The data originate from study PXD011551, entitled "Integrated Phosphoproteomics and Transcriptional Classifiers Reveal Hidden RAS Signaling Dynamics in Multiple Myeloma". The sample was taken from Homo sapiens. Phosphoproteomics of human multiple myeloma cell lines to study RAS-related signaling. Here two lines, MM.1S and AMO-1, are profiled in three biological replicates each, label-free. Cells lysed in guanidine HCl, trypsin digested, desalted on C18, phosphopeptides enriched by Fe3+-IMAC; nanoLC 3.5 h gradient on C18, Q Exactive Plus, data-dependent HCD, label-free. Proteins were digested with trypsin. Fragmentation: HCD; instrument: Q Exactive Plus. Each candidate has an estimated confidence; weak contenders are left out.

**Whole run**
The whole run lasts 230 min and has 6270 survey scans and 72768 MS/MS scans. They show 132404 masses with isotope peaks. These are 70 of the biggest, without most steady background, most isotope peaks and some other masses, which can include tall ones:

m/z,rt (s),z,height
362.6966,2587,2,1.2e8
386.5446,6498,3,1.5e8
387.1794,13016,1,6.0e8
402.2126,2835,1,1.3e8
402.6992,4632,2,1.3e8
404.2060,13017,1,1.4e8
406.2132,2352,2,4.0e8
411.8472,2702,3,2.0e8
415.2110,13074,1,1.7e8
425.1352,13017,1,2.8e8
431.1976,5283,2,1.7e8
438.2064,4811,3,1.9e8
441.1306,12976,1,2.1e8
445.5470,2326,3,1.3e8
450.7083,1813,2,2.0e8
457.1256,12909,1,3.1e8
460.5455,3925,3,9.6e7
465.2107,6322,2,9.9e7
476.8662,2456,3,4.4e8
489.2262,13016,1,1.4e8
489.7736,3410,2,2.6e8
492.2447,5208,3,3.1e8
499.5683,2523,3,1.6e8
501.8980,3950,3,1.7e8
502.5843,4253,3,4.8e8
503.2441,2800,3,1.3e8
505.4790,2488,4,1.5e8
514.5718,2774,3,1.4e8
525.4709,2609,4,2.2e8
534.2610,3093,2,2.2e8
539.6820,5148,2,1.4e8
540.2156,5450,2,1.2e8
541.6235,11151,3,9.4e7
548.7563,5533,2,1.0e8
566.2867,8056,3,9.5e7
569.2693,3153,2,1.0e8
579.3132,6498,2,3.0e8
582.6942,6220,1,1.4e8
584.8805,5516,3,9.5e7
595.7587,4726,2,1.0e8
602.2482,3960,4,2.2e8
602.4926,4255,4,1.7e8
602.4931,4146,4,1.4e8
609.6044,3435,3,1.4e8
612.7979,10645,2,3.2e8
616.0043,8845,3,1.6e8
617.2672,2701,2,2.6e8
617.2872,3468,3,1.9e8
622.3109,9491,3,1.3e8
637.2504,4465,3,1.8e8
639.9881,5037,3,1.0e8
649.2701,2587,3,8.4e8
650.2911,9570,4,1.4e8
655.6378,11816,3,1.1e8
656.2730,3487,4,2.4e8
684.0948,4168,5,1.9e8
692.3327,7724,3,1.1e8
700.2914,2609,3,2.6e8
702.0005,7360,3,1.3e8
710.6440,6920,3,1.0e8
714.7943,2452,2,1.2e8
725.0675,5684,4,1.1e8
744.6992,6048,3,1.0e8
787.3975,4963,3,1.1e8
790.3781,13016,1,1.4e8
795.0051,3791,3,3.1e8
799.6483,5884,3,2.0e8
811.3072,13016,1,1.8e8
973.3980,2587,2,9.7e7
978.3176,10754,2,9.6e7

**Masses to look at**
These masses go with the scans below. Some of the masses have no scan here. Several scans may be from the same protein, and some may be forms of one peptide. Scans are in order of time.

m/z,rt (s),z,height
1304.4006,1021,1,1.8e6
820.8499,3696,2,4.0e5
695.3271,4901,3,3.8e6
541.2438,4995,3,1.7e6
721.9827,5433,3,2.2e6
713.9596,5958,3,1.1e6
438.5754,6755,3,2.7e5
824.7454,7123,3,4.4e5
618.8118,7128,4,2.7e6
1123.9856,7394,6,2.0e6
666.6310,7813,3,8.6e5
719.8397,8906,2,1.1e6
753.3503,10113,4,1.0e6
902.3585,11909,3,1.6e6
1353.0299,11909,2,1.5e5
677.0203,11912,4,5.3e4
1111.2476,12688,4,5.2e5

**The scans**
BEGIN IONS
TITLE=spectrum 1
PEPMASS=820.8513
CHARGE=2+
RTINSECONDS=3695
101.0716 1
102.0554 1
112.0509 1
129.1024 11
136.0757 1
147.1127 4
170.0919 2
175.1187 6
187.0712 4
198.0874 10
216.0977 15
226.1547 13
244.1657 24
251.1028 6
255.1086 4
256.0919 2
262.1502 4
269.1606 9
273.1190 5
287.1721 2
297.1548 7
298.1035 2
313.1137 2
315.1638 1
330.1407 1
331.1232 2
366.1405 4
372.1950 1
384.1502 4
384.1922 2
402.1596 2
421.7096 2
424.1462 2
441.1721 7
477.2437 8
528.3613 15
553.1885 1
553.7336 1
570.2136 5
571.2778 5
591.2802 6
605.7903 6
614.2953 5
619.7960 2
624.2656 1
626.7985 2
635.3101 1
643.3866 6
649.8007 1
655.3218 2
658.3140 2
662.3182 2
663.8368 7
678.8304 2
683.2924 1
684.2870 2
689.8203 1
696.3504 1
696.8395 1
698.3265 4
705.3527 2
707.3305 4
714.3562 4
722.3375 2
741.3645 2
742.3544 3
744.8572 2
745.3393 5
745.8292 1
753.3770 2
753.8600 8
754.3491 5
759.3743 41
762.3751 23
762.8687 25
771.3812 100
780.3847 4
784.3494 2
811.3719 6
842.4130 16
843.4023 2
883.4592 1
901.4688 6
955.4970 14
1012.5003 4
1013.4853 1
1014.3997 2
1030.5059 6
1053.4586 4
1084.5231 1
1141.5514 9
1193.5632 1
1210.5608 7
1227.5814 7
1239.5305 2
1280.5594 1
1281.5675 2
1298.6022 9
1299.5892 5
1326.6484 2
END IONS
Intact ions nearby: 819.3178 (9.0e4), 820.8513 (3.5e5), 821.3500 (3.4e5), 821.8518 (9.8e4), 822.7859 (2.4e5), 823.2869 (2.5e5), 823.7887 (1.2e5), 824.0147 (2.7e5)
Ion assignments:
y7	759.37
y8-H3PO4	842.41
y9-H3PO4	955.50
y11-H3PO4	1141.55
y4	477.24
b5-H2O	441.17
y5	591.28
y1	175.12
y11-H3PO4 2+	571.28
b6-H2O	570.21
int. GSQ	273.12
int. GSQ-H2O	255.11
y9	1053.46
y2	262.15
b2	187.07
b4-H2O	384.15
y14-H3PO4 2+	707.33
y7-NH3	742.35
y8-H3PO4 2+	421.71
b8-H3PO4	784.35
y13-H3PO4 2+	678.83
b3-H2O	256.09
int. ELT(+79.97)	424.15
y6	662.32
y11	1239.53
b4	402.16
b13-H3PO4	1281.57
b7-NH3	684.29
y7-H2O	741.36
y10-H3PO4	1084.52
imm Q	101.07
y12-H3PO4 2+	635.31
a1	102.06
b7-H2O	683.29
int. NSQ	330.14
y3-H2O	372.20
Suggested sequence: EGSQGELT(+79.97)PANSQSR (99%)

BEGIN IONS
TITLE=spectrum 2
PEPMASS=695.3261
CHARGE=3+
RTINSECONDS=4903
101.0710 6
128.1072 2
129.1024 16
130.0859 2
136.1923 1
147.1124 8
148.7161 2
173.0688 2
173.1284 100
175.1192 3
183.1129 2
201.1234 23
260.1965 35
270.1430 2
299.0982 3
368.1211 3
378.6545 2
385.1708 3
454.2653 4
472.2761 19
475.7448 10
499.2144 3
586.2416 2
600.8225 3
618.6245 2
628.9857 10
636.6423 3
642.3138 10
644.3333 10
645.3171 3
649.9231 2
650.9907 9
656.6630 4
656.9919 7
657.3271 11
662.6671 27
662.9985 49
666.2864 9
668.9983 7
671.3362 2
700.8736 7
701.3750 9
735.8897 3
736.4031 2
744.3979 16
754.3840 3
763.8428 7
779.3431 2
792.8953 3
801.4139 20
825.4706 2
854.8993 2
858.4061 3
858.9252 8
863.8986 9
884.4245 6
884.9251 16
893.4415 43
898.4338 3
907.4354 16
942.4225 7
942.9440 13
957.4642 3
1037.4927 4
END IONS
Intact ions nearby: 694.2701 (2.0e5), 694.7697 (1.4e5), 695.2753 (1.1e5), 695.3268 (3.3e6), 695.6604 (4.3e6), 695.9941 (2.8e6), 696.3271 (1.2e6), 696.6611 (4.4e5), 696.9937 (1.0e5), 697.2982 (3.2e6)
Ion assignments:
a2	173.13
precursor-H3PO4 3+ isotope	663.00
y17-H3PO4 2+	893.44
y2	260.20
precursor-H3PO4 3+	662.67
b2	201.12
y15 2+	801.41
y4	472.28
y1-H2O	129.10
y14 2+	744.40
y12 2+	644.33
y13 2+ isotope	701.38
b17-H3PO4 2+	863.90
y16 2+	858.93
y1	147.11
y13 2+	700.87
y17 2+	942.42
y4-H2O	454.27
b3	368.12
y15-NH3 2+	792.90
y11 2+	600.82
b5-H3PO4	499.21
b4-H3PO4	385.17
y14-NH3 2+	735.89
b3-H3PO4	270.14
b6-H3PO4	586.24
y1-NH3	130.09
b2-H2O	183.11
Suggested sequence: TVS(+79.97)DNSLSNSRGEGKPDLK (99%)

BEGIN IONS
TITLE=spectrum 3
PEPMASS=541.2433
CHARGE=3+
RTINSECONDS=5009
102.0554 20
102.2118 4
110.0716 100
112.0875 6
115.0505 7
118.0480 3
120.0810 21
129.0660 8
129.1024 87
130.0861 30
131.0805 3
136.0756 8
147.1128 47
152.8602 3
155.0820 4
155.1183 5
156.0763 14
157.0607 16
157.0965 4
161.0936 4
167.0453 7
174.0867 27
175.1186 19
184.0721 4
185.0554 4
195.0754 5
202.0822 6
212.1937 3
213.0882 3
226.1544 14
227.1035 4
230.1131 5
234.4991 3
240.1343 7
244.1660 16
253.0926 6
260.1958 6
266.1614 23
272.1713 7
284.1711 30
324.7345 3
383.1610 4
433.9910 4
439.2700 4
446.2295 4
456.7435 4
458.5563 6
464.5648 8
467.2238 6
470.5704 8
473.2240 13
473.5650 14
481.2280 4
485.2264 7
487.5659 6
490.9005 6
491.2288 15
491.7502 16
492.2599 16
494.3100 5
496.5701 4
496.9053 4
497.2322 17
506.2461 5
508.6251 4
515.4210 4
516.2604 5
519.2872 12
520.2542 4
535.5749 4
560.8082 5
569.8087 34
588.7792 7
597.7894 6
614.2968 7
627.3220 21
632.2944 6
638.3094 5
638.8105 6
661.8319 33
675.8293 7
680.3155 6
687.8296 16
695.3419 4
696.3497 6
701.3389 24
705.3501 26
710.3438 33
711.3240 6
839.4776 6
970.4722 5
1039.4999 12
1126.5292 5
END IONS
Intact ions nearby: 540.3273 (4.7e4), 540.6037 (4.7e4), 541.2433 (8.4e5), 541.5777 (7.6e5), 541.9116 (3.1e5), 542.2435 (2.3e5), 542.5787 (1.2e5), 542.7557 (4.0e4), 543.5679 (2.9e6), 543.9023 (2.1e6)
Ion assignments:
imm H	110.07
y1-H2O	129.10
y1	147.11
y9 2+	569.81
y11-H3PO4 2+	661.83
y1-NH3	130.09
y2	284.17
a2	174.09
y12-H3PO4 2+	705.35
y2-H2O	266.16
y10 2+	627.32
y8 2+	519.29
b2	202.08
imm R-NH3	112.09
y9-H2O 2+	560.81
y4	494.31
b2-NH3	185.06
y7 2+	439.27
b2-H2O	184.07
precursor-NH3 3+	535.57
Suggested sequence: NSS(+79.97)DTC(+57.02)LRNPLHK (98%)

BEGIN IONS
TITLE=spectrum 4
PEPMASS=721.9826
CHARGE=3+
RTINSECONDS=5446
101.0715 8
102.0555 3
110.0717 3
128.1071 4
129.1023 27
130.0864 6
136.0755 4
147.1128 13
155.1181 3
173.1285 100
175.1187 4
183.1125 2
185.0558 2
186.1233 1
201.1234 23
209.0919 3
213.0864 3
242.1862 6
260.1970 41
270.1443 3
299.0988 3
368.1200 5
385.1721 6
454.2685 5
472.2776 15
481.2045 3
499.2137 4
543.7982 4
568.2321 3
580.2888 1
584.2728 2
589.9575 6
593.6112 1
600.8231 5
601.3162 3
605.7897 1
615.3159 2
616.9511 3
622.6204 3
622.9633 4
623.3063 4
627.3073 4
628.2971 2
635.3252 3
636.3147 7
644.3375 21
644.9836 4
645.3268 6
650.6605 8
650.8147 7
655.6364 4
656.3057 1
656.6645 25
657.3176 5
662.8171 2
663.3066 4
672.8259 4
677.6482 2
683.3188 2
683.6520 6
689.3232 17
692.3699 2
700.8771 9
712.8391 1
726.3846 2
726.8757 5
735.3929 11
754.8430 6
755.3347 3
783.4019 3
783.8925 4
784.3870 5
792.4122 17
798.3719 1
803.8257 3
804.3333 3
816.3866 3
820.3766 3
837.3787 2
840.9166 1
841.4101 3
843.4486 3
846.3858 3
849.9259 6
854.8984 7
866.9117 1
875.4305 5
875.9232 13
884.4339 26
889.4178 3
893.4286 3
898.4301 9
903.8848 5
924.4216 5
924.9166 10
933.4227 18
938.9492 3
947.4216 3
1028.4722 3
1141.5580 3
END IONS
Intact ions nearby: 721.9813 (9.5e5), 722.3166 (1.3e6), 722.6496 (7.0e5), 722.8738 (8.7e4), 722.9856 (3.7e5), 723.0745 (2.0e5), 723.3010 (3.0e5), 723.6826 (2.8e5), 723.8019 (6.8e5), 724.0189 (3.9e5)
Compared with scan 2, this peptide measures about 79.97 Da heavier. Recurring here: that scan's b2, b3, y1, y2, y4, y11 2+, y12 2+ and y13 2+. Shifted by that mass, divided by the ion's charge: scan 2's y14 2+ to 784.39, y15 2+ to 841.41.
Ion assignments:
a2	173.13
y2	260.20
y1-H2O	129.10
b2	201.12
y12 2+	644.34
y17-H3PO4 2+	933.42
y15-H3PO4 2+	792.41
precursor-H3PO4 3+	689.32
y4	472.28
y1	147.11
y14-H3PO4 2+	735.39
y13 2+	700.88
y1-NH3	130.09
y2-H2O	242.19
y16-H3PO4 2+	849.93
b4-H3PO4	385.17
y4-H2O	454.27
b17-H3PO4 2+	903.88
y11 2+	600.82
y14 2+	784.39
b3	368.12
b5-H3PO4	499.21
y10 2+	543.80
int. PD	213.09
b3-H3PO4	270.14
y15 2+	841.41
y12-H2O 2+	635.33
y8	843.45
imm E	102.06
b2-H2O	183.11
y13-NH3 2+	692.37
int. GK	186.12
Suggested sequence: TVS(+79.97)DNS(+79.97)LSNSRGEGKPDLK (98%)

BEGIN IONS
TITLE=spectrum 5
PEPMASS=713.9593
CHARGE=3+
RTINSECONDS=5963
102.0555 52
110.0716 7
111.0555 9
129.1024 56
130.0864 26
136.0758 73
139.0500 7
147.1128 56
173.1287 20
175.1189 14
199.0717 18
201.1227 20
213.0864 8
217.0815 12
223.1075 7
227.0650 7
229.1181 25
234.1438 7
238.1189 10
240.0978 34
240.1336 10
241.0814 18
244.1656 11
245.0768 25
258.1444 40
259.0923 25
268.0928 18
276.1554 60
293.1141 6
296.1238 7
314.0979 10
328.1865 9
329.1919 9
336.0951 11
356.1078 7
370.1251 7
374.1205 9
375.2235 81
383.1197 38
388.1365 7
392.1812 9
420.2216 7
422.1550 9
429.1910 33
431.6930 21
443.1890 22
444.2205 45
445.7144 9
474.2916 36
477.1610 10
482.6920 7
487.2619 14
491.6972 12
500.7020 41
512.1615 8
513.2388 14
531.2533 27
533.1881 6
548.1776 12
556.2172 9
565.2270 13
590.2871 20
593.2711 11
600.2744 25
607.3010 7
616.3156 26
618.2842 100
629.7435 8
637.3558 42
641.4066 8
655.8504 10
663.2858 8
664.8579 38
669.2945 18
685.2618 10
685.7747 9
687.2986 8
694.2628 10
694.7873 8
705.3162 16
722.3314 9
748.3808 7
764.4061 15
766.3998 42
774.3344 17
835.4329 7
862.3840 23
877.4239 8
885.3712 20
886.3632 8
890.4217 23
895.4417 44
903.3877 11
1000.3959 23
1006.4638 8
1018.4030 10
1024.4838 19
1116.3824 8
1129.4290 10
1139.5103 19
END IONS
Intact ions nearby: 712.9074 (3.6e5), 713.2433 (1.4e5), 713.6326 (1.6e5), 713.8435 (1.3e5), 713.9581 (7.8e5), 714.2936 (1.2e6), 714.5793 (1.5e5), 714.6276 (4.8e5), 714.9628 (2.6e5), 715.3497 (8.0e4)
Ion assignments:
b6	618.28
y3	375.22
imm Y	136.08
y2	276.16
y1-H2O	129.10
y1	147.11
imm E	102.06
b4	444.22
y7	895.44
y5	637.36
y6	766.40
y2-H2O	258.14
y4	474.29
b5	531.25
y1-NH3	130.09
int. VE	229.12
int. ED	245.08
int. EE	259.09
b6-H2O	600.27
a6	590.29
int. VE-CO	201.12
y9	1139.51
y8	1024.48
y11-H3PO4 2+	669.29
int. EE-H2O	241.08
b8-H3PO4	774.33
b7	705.32
b5-H2O	513.24
int. ED-CO	217.08
b9-H3PO4	903.39
b10-H3PO4	1018.40
b3	329.19
int. EDE	374.12
int. EYV	392.18
int. EEY	422.16
int. VVE	328.19
y7-H2O	877.42
b10	1116.38
b7-H2O	687.30
y8-H2O	1006.46
int. EDE-H2O	356.11
int. ED-H2O	227.07
y6-H2O	748.38
int. EEE	388.14
int. EEE-H2O	370.13
int. EY	293.11
Suggested sequence: RTADSSSS(+79.97)EDEEEYVVEK (98%)

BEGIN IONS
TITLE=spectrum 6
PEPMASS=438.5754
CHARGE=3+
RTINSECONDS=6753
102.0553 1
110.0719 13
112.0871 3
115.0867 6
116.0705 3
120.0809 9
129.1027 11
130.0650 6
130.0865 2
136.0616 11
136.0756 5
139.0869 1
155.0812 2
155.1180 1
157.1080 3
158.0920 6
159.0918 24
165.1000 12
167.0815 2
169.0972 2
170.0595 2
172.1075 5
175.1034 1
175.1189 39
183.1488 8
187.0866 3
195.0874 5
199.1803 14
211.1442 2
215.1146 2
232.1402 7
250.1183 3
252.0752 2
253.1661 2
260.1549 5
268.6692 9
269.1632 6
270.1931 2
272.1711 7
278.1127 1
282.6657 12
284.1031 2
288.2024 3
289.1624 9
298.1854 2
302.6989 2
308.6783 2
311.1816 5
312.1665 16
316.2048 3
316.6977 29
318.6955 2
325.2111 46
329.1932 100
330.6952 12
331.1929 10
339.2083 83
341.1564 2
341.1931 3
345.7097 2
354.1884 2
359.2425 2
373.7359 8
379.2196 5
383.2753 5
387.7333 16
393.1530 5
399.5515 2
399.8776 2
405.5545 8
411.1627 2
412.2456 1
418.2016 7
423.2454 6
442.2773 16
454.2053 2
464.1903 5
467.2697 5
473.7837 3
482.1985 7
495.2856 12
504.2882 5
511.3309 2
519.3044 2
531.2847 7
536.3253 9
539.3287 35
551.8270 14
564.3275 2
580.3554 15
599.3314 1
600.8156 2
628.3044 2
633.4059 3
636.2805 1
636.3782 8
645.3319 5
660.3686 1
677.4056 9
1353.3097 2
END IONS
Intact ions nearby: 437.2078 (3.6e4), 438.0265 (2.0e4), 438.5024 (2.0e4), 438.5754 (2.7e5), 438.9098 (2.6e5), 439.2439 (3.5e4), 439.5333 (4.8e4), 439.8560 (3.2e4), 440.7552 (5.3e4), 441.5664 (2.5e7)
Ion assignments:
y3	329.19
b6-H3PO4 2+	339.21
y1	175.12
y5	539.33
y3-NH3	312.17
y4	442.28
b7-H3PO4 2+	387.73
b5-H3PO4	580.36
a2	199.18
y10-H3PO4 2+	551.83
y3 2+	165.10
y9-H3PO4 2+	495.29
b6-H3PO4	677.41
int. PL-CO	183.15
y6	636.38
y2	232.14
y1-NH3	158.09
b3	383.28
y3-H2O	311.18
imm R-NH3	112.09
y1-H2O	157.11
int. PG	155.08
b4	511.33
y6 2+	318.70
y2-NH3	215.11
int. LR	270.19
int. PL	211.14
y10 2+	600.82
Suggested sequence: LLRQS(+79.97)PPLPGR (99%)

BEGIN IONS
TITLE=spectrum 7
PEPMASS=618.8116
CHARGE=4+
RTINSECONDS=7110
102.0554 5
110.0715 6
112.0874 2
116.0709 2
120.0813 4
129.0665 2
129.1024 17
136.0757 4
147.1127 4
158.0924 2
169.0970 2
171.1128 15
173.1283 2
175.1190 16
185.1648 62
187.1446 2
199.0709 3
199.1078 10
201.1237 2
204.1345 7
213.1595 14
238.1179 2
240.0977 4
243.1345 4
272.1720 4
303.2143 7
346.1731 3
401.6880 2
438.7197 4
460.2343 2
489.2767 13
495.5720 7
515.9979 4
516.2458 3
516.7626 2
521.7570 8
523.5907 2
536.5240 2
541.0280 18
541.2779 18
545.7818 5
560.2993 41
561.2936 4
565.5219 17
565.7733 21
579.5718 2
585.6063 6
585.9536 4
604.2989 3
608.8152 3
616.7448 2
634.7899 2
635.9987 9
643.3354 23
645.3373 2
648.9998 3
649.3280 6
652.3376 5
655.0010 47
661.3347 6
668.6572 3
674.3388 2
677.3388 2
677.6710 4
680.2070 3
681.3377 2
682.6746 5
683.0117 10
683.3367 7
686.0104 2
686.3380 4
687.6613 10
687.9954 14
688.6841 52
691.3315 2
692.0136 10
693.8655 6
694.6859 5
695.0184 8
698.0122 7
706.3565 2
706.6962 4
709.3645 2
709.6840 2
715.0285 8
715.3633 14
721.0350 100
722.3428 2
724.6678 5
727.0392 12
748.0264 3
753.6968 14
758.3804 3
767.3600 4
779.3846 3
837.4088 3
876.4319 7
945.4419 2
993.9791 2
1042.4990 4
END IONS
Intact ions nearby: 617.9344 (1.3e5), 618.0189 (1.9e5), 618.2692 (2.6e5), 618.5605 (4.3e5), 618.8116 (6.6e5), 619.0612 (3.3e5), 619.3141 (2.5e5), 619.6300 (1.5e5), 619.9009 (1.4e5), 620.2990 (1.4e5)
Ion assignments:
a2	185.16
y9 2+	560.30
y11-H3PO4 2+	643.34
y19 4+ isotope	565.77
y19 4+	565.52
y1	175.12
b2	213.16
y19 3+	753.70
y17 3+ isotope	688.00
y4	489.28
y17 3+	687.66
imm H	110.07
imm E	102.06
y6	767.36
imm Y	136.08
y16 3+	668.66
y5	604.30
y1-NH3	158.09
y15-NH3 2+	945.44
imm R-NH3	112.09
y16-NH3 2+	993.98
y10-H2O 2+	634.79
Suggested sequence: LVPTGPTHREPS(+79.97)PVRYDNLSR with an M+1 precursor (75%) or LVPT(+79.97)GPTHREPSPVRYDNLSR with an M+1 precursor (5%) or LVPTGPT(+79.97)HREPSPVRYDNLSR with an M+1 precursor (5%)

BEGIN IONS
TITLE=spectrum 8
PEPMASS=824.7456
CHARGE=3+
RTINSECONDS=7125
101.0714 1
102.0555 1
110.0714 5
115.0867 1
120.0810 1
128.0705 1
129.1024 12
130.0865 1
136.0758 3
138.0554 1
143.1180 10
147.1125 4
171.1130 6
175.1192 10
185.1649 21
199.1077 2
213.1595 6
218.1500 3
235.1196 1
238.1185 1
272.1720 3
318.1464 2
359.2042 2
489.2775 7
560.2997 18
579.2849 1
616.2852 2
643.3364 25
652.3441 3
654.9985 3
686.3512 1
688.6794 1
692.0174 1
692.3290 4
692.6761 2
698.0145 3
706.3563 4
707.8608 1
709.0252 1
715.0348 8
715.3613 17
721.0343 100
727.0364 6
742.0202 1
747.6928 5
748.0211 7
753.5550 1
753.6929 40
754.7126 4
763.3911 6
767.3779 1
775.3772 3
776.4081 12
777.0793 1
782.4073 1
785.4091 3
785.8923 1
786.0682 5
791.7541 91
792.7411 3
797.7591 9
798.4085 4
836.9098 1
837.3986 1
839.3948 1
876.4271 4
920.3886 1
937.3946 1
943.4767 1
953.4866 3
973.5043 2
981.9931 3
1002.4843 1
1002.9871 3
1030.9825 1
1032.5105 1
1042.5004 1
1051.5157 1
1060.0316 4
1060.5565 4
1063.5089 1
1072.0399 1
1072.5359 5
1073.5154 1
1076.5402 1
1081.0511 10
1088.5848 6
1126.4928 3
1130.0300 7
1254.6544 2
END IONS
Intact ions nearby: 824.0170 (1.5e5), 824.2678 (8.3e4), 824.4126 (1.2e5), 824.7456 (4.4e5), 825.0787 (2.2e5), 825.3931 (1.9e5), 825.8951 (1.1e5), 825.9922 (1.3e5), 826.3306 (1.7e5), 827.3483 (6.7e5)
Ion assignments:
precursor-H3PO4 3+	791.75
y19 3+	753.69
y11-H3PO4 2+	643.34
a2	185.16
y9 2+	560.30
y19-H3PO4 2+	1081.05
y1	175.12
y4	489.28
y19 2+	1130.03
b10	1088.58
b2	213.16
imm H	110.07
y11 2+	692.33
y16-H3PO4 2+	953.49
imm Y	136.08
y16 2+ isotope	1002.99
y17-H3PO4 2+	981.99
b12-H3PO4	1254.65
imm E	102.06
y17 2+	1030.98
y16 2+	1002.48
y13-H3PO4 2+	785.89
y12-H3PO4 2+	707.86
y18-H3PO4 2+	1032.51
y6	767.38
Suggested sequence: LVPTGPTHREPS(+79.97)PVRYDNLSR with an M+1 precursor (99%)

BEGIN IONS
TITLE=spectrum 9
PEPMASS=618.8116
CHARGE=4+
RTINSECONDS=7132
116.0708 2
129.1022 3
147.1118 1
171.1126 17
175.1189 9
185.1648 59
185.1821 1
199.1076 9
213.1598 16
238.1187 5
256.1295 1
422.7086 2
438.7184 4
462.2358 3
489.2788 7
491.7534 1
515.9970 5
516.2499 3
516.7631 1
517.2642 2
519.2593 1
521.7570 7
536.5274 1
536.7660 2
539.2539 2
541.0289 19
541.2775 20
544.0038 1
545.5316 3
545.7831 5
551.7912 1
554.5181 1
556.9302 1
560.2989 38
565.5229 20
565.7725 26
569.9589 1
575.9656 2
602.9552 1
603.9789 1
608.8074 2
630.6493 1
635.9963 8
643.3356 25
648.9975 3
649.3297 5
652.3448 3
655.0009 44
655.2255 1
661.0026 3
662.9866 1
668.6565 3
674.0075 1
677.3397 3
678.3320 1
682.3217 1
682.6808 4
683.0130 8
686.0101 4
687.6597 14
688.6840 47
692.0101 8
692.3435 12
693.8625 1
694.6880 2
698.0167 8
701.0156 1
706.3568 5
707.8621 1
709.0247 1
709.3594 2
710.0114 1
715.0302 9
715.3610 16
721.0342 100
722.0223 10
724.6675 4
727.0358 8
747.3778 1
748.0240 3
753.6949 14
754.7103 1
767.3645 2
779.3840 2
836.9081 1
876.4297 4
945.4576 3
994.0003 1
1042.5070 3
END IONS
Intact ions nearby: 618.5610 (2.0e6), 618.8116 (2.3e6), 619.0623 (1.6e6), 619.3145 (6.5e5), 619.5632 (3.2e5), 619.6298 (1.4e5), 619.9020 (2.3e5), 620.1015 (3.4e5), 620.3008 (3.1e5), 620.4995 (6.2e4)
Ion assignments:
a2	185.16
y9 2+	560.30
y19 4+ isotope	565.77
y11-H3PO4 2+	643.34
y19 4+	565.52
b2	213.16
y17 3+	687.66
y19 3+	753.69
y1	175.12
y4	489.28
int. PTG-H2O	238.12
y7 2+	462.24
y16 3+	668.66
y6	767.36
y12-H3PO4 2+	707.86
int. PTG	256.13
y13 3+	556.93
y9-NH3 2+	551.79
Suggested sequence: LVPTGPTHREPS(+79.97)PVRYDNLSR with an M+1 precursor (80%)

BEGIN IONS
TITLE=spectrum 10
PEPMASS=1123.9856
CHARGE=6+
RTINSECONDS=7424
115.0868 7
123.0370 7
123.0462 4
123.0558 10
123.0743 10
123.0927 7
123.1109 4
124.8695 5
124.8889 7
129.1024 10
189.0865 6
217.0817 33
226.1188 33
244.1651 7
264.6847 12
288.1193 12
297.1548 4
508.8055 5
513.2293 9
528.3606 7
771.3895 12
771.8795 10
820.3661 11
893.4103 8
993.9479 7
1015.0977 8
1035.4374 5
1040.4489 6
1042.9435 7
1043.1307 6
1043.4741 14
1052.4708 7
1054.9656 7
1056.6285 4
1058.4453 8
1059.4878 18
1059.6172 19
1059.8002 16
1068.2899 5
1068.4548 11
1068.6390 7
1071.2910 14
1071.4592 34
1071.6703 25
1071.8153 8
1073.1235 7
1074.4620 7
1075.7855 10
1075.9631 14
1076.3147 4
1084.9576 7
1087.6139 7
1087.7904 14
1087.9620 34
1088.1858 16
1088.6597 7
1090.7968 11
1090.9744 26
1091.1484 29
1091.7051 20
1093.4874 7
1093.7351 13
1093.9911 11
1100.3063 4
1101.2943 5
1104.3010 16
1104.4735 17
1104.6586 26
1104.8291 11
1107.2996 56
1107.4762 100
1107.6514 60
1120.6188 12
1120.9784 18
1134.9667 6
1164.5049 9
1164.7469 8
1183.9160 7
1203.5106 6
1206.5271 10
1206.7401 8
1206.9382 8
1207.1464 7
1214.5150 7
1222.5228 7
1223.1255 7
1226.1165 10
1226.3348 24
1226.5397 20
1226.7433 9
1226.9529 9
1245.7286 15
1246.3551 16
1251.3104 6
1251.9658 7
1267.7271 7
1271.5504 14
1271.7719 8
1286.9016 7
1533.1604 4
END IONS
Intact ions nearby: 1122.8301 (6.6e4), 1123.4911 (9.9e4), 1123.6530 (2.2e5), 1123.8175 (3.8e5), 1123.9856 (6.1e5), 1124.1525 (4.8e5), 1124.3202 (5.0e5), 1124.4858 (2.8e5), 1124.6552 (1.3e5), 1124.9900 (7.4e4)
Ion assignments: no assignments
Suggested sequence: no reliable match

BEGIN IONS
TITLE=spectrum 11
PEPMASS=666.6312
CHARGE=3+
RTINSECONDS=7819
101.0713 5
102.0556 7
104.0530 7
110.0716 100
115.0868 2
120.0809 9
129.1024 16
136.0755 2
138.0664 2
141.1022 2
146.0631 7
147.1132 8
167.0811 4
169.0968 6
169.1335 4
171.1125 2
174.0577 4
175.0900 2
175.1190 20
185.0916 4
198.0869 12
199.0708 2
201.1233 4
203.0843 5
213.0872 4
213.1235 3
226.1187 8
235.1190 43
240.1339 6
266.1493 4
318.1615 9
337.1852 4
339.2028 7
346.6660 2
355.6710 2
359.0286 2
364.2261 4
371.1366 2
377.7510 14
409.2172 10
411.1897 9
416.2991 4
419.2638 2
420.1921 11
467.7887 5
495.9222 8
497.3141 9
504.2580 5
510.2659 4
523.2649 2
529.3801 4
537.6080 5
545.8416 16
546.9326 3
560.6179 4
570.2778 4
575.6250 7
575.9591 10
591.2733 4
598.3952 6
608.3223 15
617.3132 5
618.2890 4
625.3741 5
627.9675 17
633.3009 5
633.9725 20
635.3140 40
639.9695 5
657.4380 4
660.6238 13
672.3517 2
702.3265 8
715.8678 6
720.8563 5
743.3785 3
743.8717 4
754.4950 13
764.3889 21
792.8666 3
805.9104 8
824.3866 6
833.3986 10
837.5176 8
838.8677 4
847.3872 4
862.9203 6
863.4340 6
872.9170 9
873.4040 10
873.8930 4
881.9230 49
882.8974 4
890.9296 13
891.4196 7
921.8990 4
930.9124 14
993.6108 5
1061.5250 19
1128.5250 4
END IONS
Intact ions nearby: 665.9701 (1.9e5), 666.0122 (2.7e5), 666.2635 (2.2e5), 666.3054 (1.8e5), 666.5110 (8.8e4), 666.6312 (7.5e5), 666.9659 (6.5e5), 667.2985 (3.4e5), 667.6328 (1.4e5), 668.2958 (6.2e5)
Ion assignments:
imm H	110.07
y15-H3PO4 2+	881.92
b2	235.12
y5	635.31
y1	175.12
precursor-H3PO4 3+	633.97
y9	1061.53
y15 2+	930.91
precursor-H2O 3+	660.62
b7-H3PO4 2+	420.19
y14-H3PO4 2+	833.40
y3	409.22
imm F	120.08
y5 2+	318.16
imm E	102.06
b11-H3PO4 2+	633.30
int. PSYR	504.26
y15-H2O 2+	921.90
int. SL	201.12
int. PS	185.09
y5-NH3	618.29
int. PS-H2O	167.08
imm Y	136.08
b6-H3PO4 2+	355.67
Suggested sequence: HPSYRS(+79.97)EPSLEPESFR (85%) or HPS(+79.97)YRSEPSLEPESFR (10%)

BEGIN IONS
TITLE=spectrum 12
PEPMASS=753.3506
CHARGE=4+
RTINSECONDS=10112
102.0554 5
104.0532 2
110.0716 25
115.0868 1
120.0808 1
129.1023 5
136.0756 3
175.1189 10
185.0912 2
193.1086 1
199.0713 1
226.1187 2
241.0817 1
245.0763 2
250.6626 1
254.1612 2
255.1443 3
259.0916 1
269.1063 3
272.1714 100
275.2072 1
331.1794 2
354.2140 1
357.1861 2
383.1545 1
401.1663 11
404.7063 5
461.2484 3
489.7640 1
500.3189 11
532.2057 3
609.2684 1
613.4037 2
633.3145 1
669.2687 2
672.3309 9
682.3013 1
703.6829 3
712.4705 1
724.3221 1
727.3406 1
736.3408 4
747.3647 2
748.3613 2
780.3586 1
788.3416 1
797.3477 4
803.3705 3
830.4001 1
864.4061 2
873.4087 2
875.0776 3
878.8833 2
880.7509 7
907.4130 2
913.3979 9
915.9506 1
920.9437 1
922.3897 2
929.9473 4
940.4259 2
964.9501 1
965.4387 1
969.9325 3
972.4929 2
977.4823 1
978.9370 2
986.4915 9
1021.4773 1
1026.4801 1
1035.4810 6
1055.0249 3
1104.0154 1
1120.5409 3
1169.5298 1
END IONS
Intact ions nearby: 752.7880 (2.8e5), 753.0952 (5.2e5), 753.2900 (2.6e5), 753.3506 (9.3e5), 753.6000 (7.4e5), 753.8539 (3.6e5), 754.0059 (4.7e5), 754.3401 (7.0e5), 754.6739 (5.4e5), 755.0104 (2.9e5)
Ion assignments:
y2	272.17
imm H	110.07
int. PSTD	401.17
y1	175.12
b24 3+	913.40
y6	672.33
b18-H3PO4 2+	986.49
b18 2+	1035.48
imm E	102.06
b7-H3PO4 2+	404.71
b14 2+	797.35
b19 3+	736.34
b17-H3PO4 2+	929.95
b17-H2O 2+	969.93
y7	803.37
imm Y	136.08
b8-H3PO4 2+	461.25
y2-NH3	255.14
int. HM	269.11
b20-H3PO4 2+	1120.54
b19-H3PO4 2+	1055.02
b14-H3PO4 2+	748.36
y8	940.43
b17 2+	978.94
b3	357.19
y2-H2O	254.16
imm M	104.05
b16-H3PO4 2+	873.41
int. PS	185.09
b15 2+	878.88
b16 2+	922.39
b19 2+	1104.02
b9-H3PO4 2+	489.76
b14-H2O 2+	788.34
b12 2+	682.30
b20 2+	1169.53
b18-H2O 2+	1026.48
b12-H3PO4 2+	633.31
b11-NH3 2+	609.27
Suggested sequence: AERPRES(+79.97)LGGTETEYSLLHMPSTDPR with an M+1 precursor (99%)

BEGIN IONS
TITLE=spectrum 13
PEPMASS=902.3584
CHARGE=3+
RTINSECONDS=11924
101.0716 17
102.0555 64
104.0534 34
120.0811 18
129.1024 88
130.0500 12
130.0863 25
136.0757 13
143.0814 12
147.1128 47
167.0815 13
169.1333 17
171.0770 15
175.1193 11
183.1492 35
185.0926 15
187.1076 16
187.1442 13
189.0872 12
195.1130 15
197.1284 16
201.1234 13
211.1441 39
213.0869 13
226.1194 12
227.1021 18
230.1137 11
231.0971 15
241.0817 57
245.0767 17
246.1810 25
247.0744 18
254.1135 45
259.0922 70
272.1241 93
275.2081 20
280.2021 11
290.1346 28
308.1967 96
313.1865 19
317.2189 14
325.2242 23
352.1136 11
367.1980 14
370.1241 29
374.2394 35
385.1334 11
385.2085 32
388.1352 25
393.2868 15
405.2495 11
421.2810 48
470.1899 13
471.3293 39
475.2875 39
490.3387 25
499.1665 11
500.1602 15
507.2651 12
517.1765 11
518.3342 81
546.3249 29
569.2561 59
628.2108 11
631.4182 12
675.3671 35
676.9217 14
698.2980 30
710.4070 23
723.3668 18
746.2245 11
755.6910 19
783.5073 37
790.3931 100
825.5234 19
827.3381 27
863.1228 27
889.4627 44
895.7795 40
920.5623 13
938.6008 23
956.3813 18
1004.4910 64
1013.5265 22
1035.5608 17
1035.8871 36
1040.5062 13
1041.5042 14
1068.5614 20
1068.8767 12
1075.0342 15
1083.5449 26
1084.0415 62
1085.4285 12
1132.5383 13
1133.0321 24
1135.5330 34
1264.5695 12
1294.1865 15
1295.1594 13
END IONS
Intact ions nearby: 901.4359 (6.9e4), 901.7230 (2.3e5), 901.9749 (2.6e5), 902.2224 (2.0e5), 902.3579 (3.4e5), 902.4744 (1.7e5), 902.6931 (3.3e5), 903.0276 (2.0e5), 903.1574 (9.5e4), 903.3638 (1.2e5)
Ion assignments:
y8	790.39
y1-H2O	129.10
imm E	102.06
y10	1004.49
b6-H3PO4	569.26
y1	147.11
y9	889.46
y5	475.29
y4	374.24
y7	675.37
imm M	104.05
y11	1135.53
b7-H3PO4	698.30
y6	546.32
int. EEE-H2O	370.12
b8-H3PO4	827.34
int. EEE	388.14
y1-NH3	130.09
y2	246.18
b9-H3PO4	956.38
y3	317.22
b5-H3PO4	470.19
y12	1264.57
b10-H3PO4	1085.43
int. EEEE	517.18
int. ATG	230.11
Suggested sequence: GDLS(+79.97)DVEEEEEEEMDVDEATGAVK (99%)

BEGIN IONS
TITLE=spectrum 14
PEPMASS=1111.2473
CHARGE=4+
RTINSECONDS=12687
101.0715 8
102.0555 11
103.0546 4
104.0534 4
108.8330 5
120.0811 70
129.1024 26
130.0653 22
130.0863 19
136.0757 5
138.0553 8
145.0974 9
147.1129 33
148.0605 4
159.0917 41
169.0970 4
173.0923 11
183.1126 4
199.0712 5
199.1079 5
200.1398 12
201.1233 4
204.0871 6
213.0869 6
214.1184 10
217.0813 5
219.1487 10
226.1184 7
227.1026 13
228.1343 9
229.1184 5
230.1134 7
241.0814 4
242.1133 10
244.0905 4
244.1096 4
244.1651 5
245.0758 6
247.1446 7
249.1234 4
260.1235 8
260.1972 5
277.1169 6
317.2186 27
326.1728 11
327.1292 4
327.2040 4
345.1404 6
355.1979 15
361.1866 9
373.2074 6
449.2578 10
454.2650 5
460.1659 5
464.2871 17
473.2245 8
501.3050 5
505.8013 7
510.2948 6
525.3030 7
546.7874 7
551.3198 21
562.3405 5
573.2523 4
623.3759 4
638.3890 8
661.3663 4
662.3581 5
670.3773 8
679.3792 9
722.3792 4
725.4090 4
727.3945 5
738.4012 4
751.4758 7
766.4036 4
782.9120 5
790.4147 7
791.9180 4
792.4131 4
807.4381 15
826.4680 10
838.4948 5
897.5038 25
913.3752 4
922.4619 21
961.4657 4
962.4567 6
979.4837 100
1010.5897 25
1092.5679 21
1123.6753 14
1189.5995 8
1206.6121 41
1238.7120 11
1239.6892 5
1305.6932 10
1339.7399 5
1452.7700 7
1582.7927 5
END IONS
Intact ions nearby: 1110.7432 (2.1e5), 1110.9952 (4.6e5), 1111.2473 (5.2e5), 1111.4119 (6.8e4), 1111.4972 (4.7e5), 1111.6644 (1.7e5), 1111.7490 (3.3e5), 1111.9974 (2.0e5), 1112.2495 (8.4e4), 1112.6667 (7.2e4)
Ion assignments:
y9	979.48
imm F	120.08
imm W	159.09
y11	1206.61
y1	147.11
y3	317.22
y1-H2O	129.10
b9	897.50
b10	1010.59
y8	922.46
y10	1092.57
y5	551.32
y1-NH3	130.09
y4	464.29
b4-H2O	355.20
y7	807.44
b11	1123.68
int. PE	227.10
int. NL-CO	200.14
int. PEV	326.17
b2	173.09
b12	1238.71
imm E	102.06
int. FV-CO	219.15
y12	1305.69
b8	826.47
b3-H2O	242.11
int. VN	214.12
b9 2+	449.26
int. NL	228.13
a2	145.10
int. FVN	361.19
y6	679.38
b3	260.12
y11-NH3	1189.60
b13 2+	670.38
imm Q	101.07
b10 2+	505.80
y10 2+	546.79
int. TQ	230.11
int. FV	247.14
y7-NH3	790.41
b4	373.21
int. EF	277.12
int. PEVAL	510.29
int. DTQ	345.14
y9-NH3	962.46
int. DTQD	460.17
b5	501.31
int. DT-H2O	199.07
y2	260.20
int. DT	217.08
b11 2+	562.34
y6-NH3	662.36
int. PE-CO	199.11
int. KPEV	454.27
int. EV	229.12
b7	727.39
b13	1339.74
b15-H2O 2+	782.91
int. VNL	327.20
b14-H2O 2+	725.41
int. SI	201.12
b15 2+ isotope	792.41
int. EF-CO	249.12
int. PEVALL	623.38
b15 2+	791.92
y9-H2O	961.47
y6-H2O	661.37
int. SI-H2O	183.11
int. DTQ-H2O	327.13
imm M	104.05
int. GW	244.11
Suggested sequence: TASIKPEVALLDTQDM(+15.99)ENMS(+79.97)DDDGWEFVNLGDQQSFGIK with an M+2 precursor (45%) or TASIKPEVALLDTQDMENM(+15.99)S(+79.97)DDDGWEFVNLGDQQSFGIK with an M+2 precursor (45%)

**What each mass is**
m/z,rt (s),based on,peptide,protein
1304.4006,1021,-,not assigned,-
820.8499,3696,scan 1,EGSQGELT(+79.97)PANSQSR,GPS1
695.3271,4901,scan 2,TVS(+79.97)DNSLSNSRGEGKPDLK,FNBP1
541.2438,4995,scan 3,NSS(+79.97)DTC(+57.02)LRNPLHK,TBC1D22B
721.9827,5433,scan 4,TVS(+79.97)DNS(+79.97)LSNSRGEGKPDLK,FNBP1
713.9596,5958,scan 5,RTADSSSS(+79.97)EDEEEYVVEK,CBX5
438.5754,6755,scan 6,LLRQS(+79.97)PPLPGR,ZDHHC5
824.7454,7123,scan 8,LVPTGPTHREPS(+79.97)PVRYDNLSR with an M+1 precursor,ZDHHC5
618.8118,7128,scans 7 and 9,LVPTGPTHREPS(+79.97)PVRYDNLSR with an M+1 precursor (uncertain),"ZDHHC5, if the peptide is right"
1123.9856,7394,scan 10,not assigned,-
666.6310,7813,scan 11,HPSYRS(+79.97)EPSLEPESFR (site uncertain),ZDHHC5
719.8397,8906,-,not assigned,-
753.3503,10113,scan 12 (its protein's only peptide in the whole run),AERPRES(+79.97)LGGTETEYSLLHMPSTDPR with an M+1 precursor,GCSAM (rests on one peptide)
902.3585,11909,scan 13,GDLS(+79.97)DVEEEEEEEMDVDEATGAVK,SIN3A
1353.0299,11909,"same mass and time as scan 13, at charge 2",GDLS(+79.97)DVEEEEEEEMDVDEATGAVK,SIN3A
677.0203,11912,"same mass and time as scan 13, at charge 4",GDLS(+79.97)DVEEEEEEEMDVDEATGAVK,SIN3A
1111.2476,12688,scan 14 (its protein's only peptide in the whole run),TASIKPEVALLDTQDM(+15.99)ENMS(+79.97)DDDGWEFVNLGDQQSFGIK with an M+2 precursor (site uncertain),IPO5 (rests on one peptide)

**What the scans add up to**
- Scans 6, 7, 8 and 11: 3 peptides of Palmitoyltransferase ZDHHC5 (ZDHHC5, Q9C0B5). These scans cover residues 393-408, 518-538 and 550-560 of its 715 residues. Scan 9 may belong here too.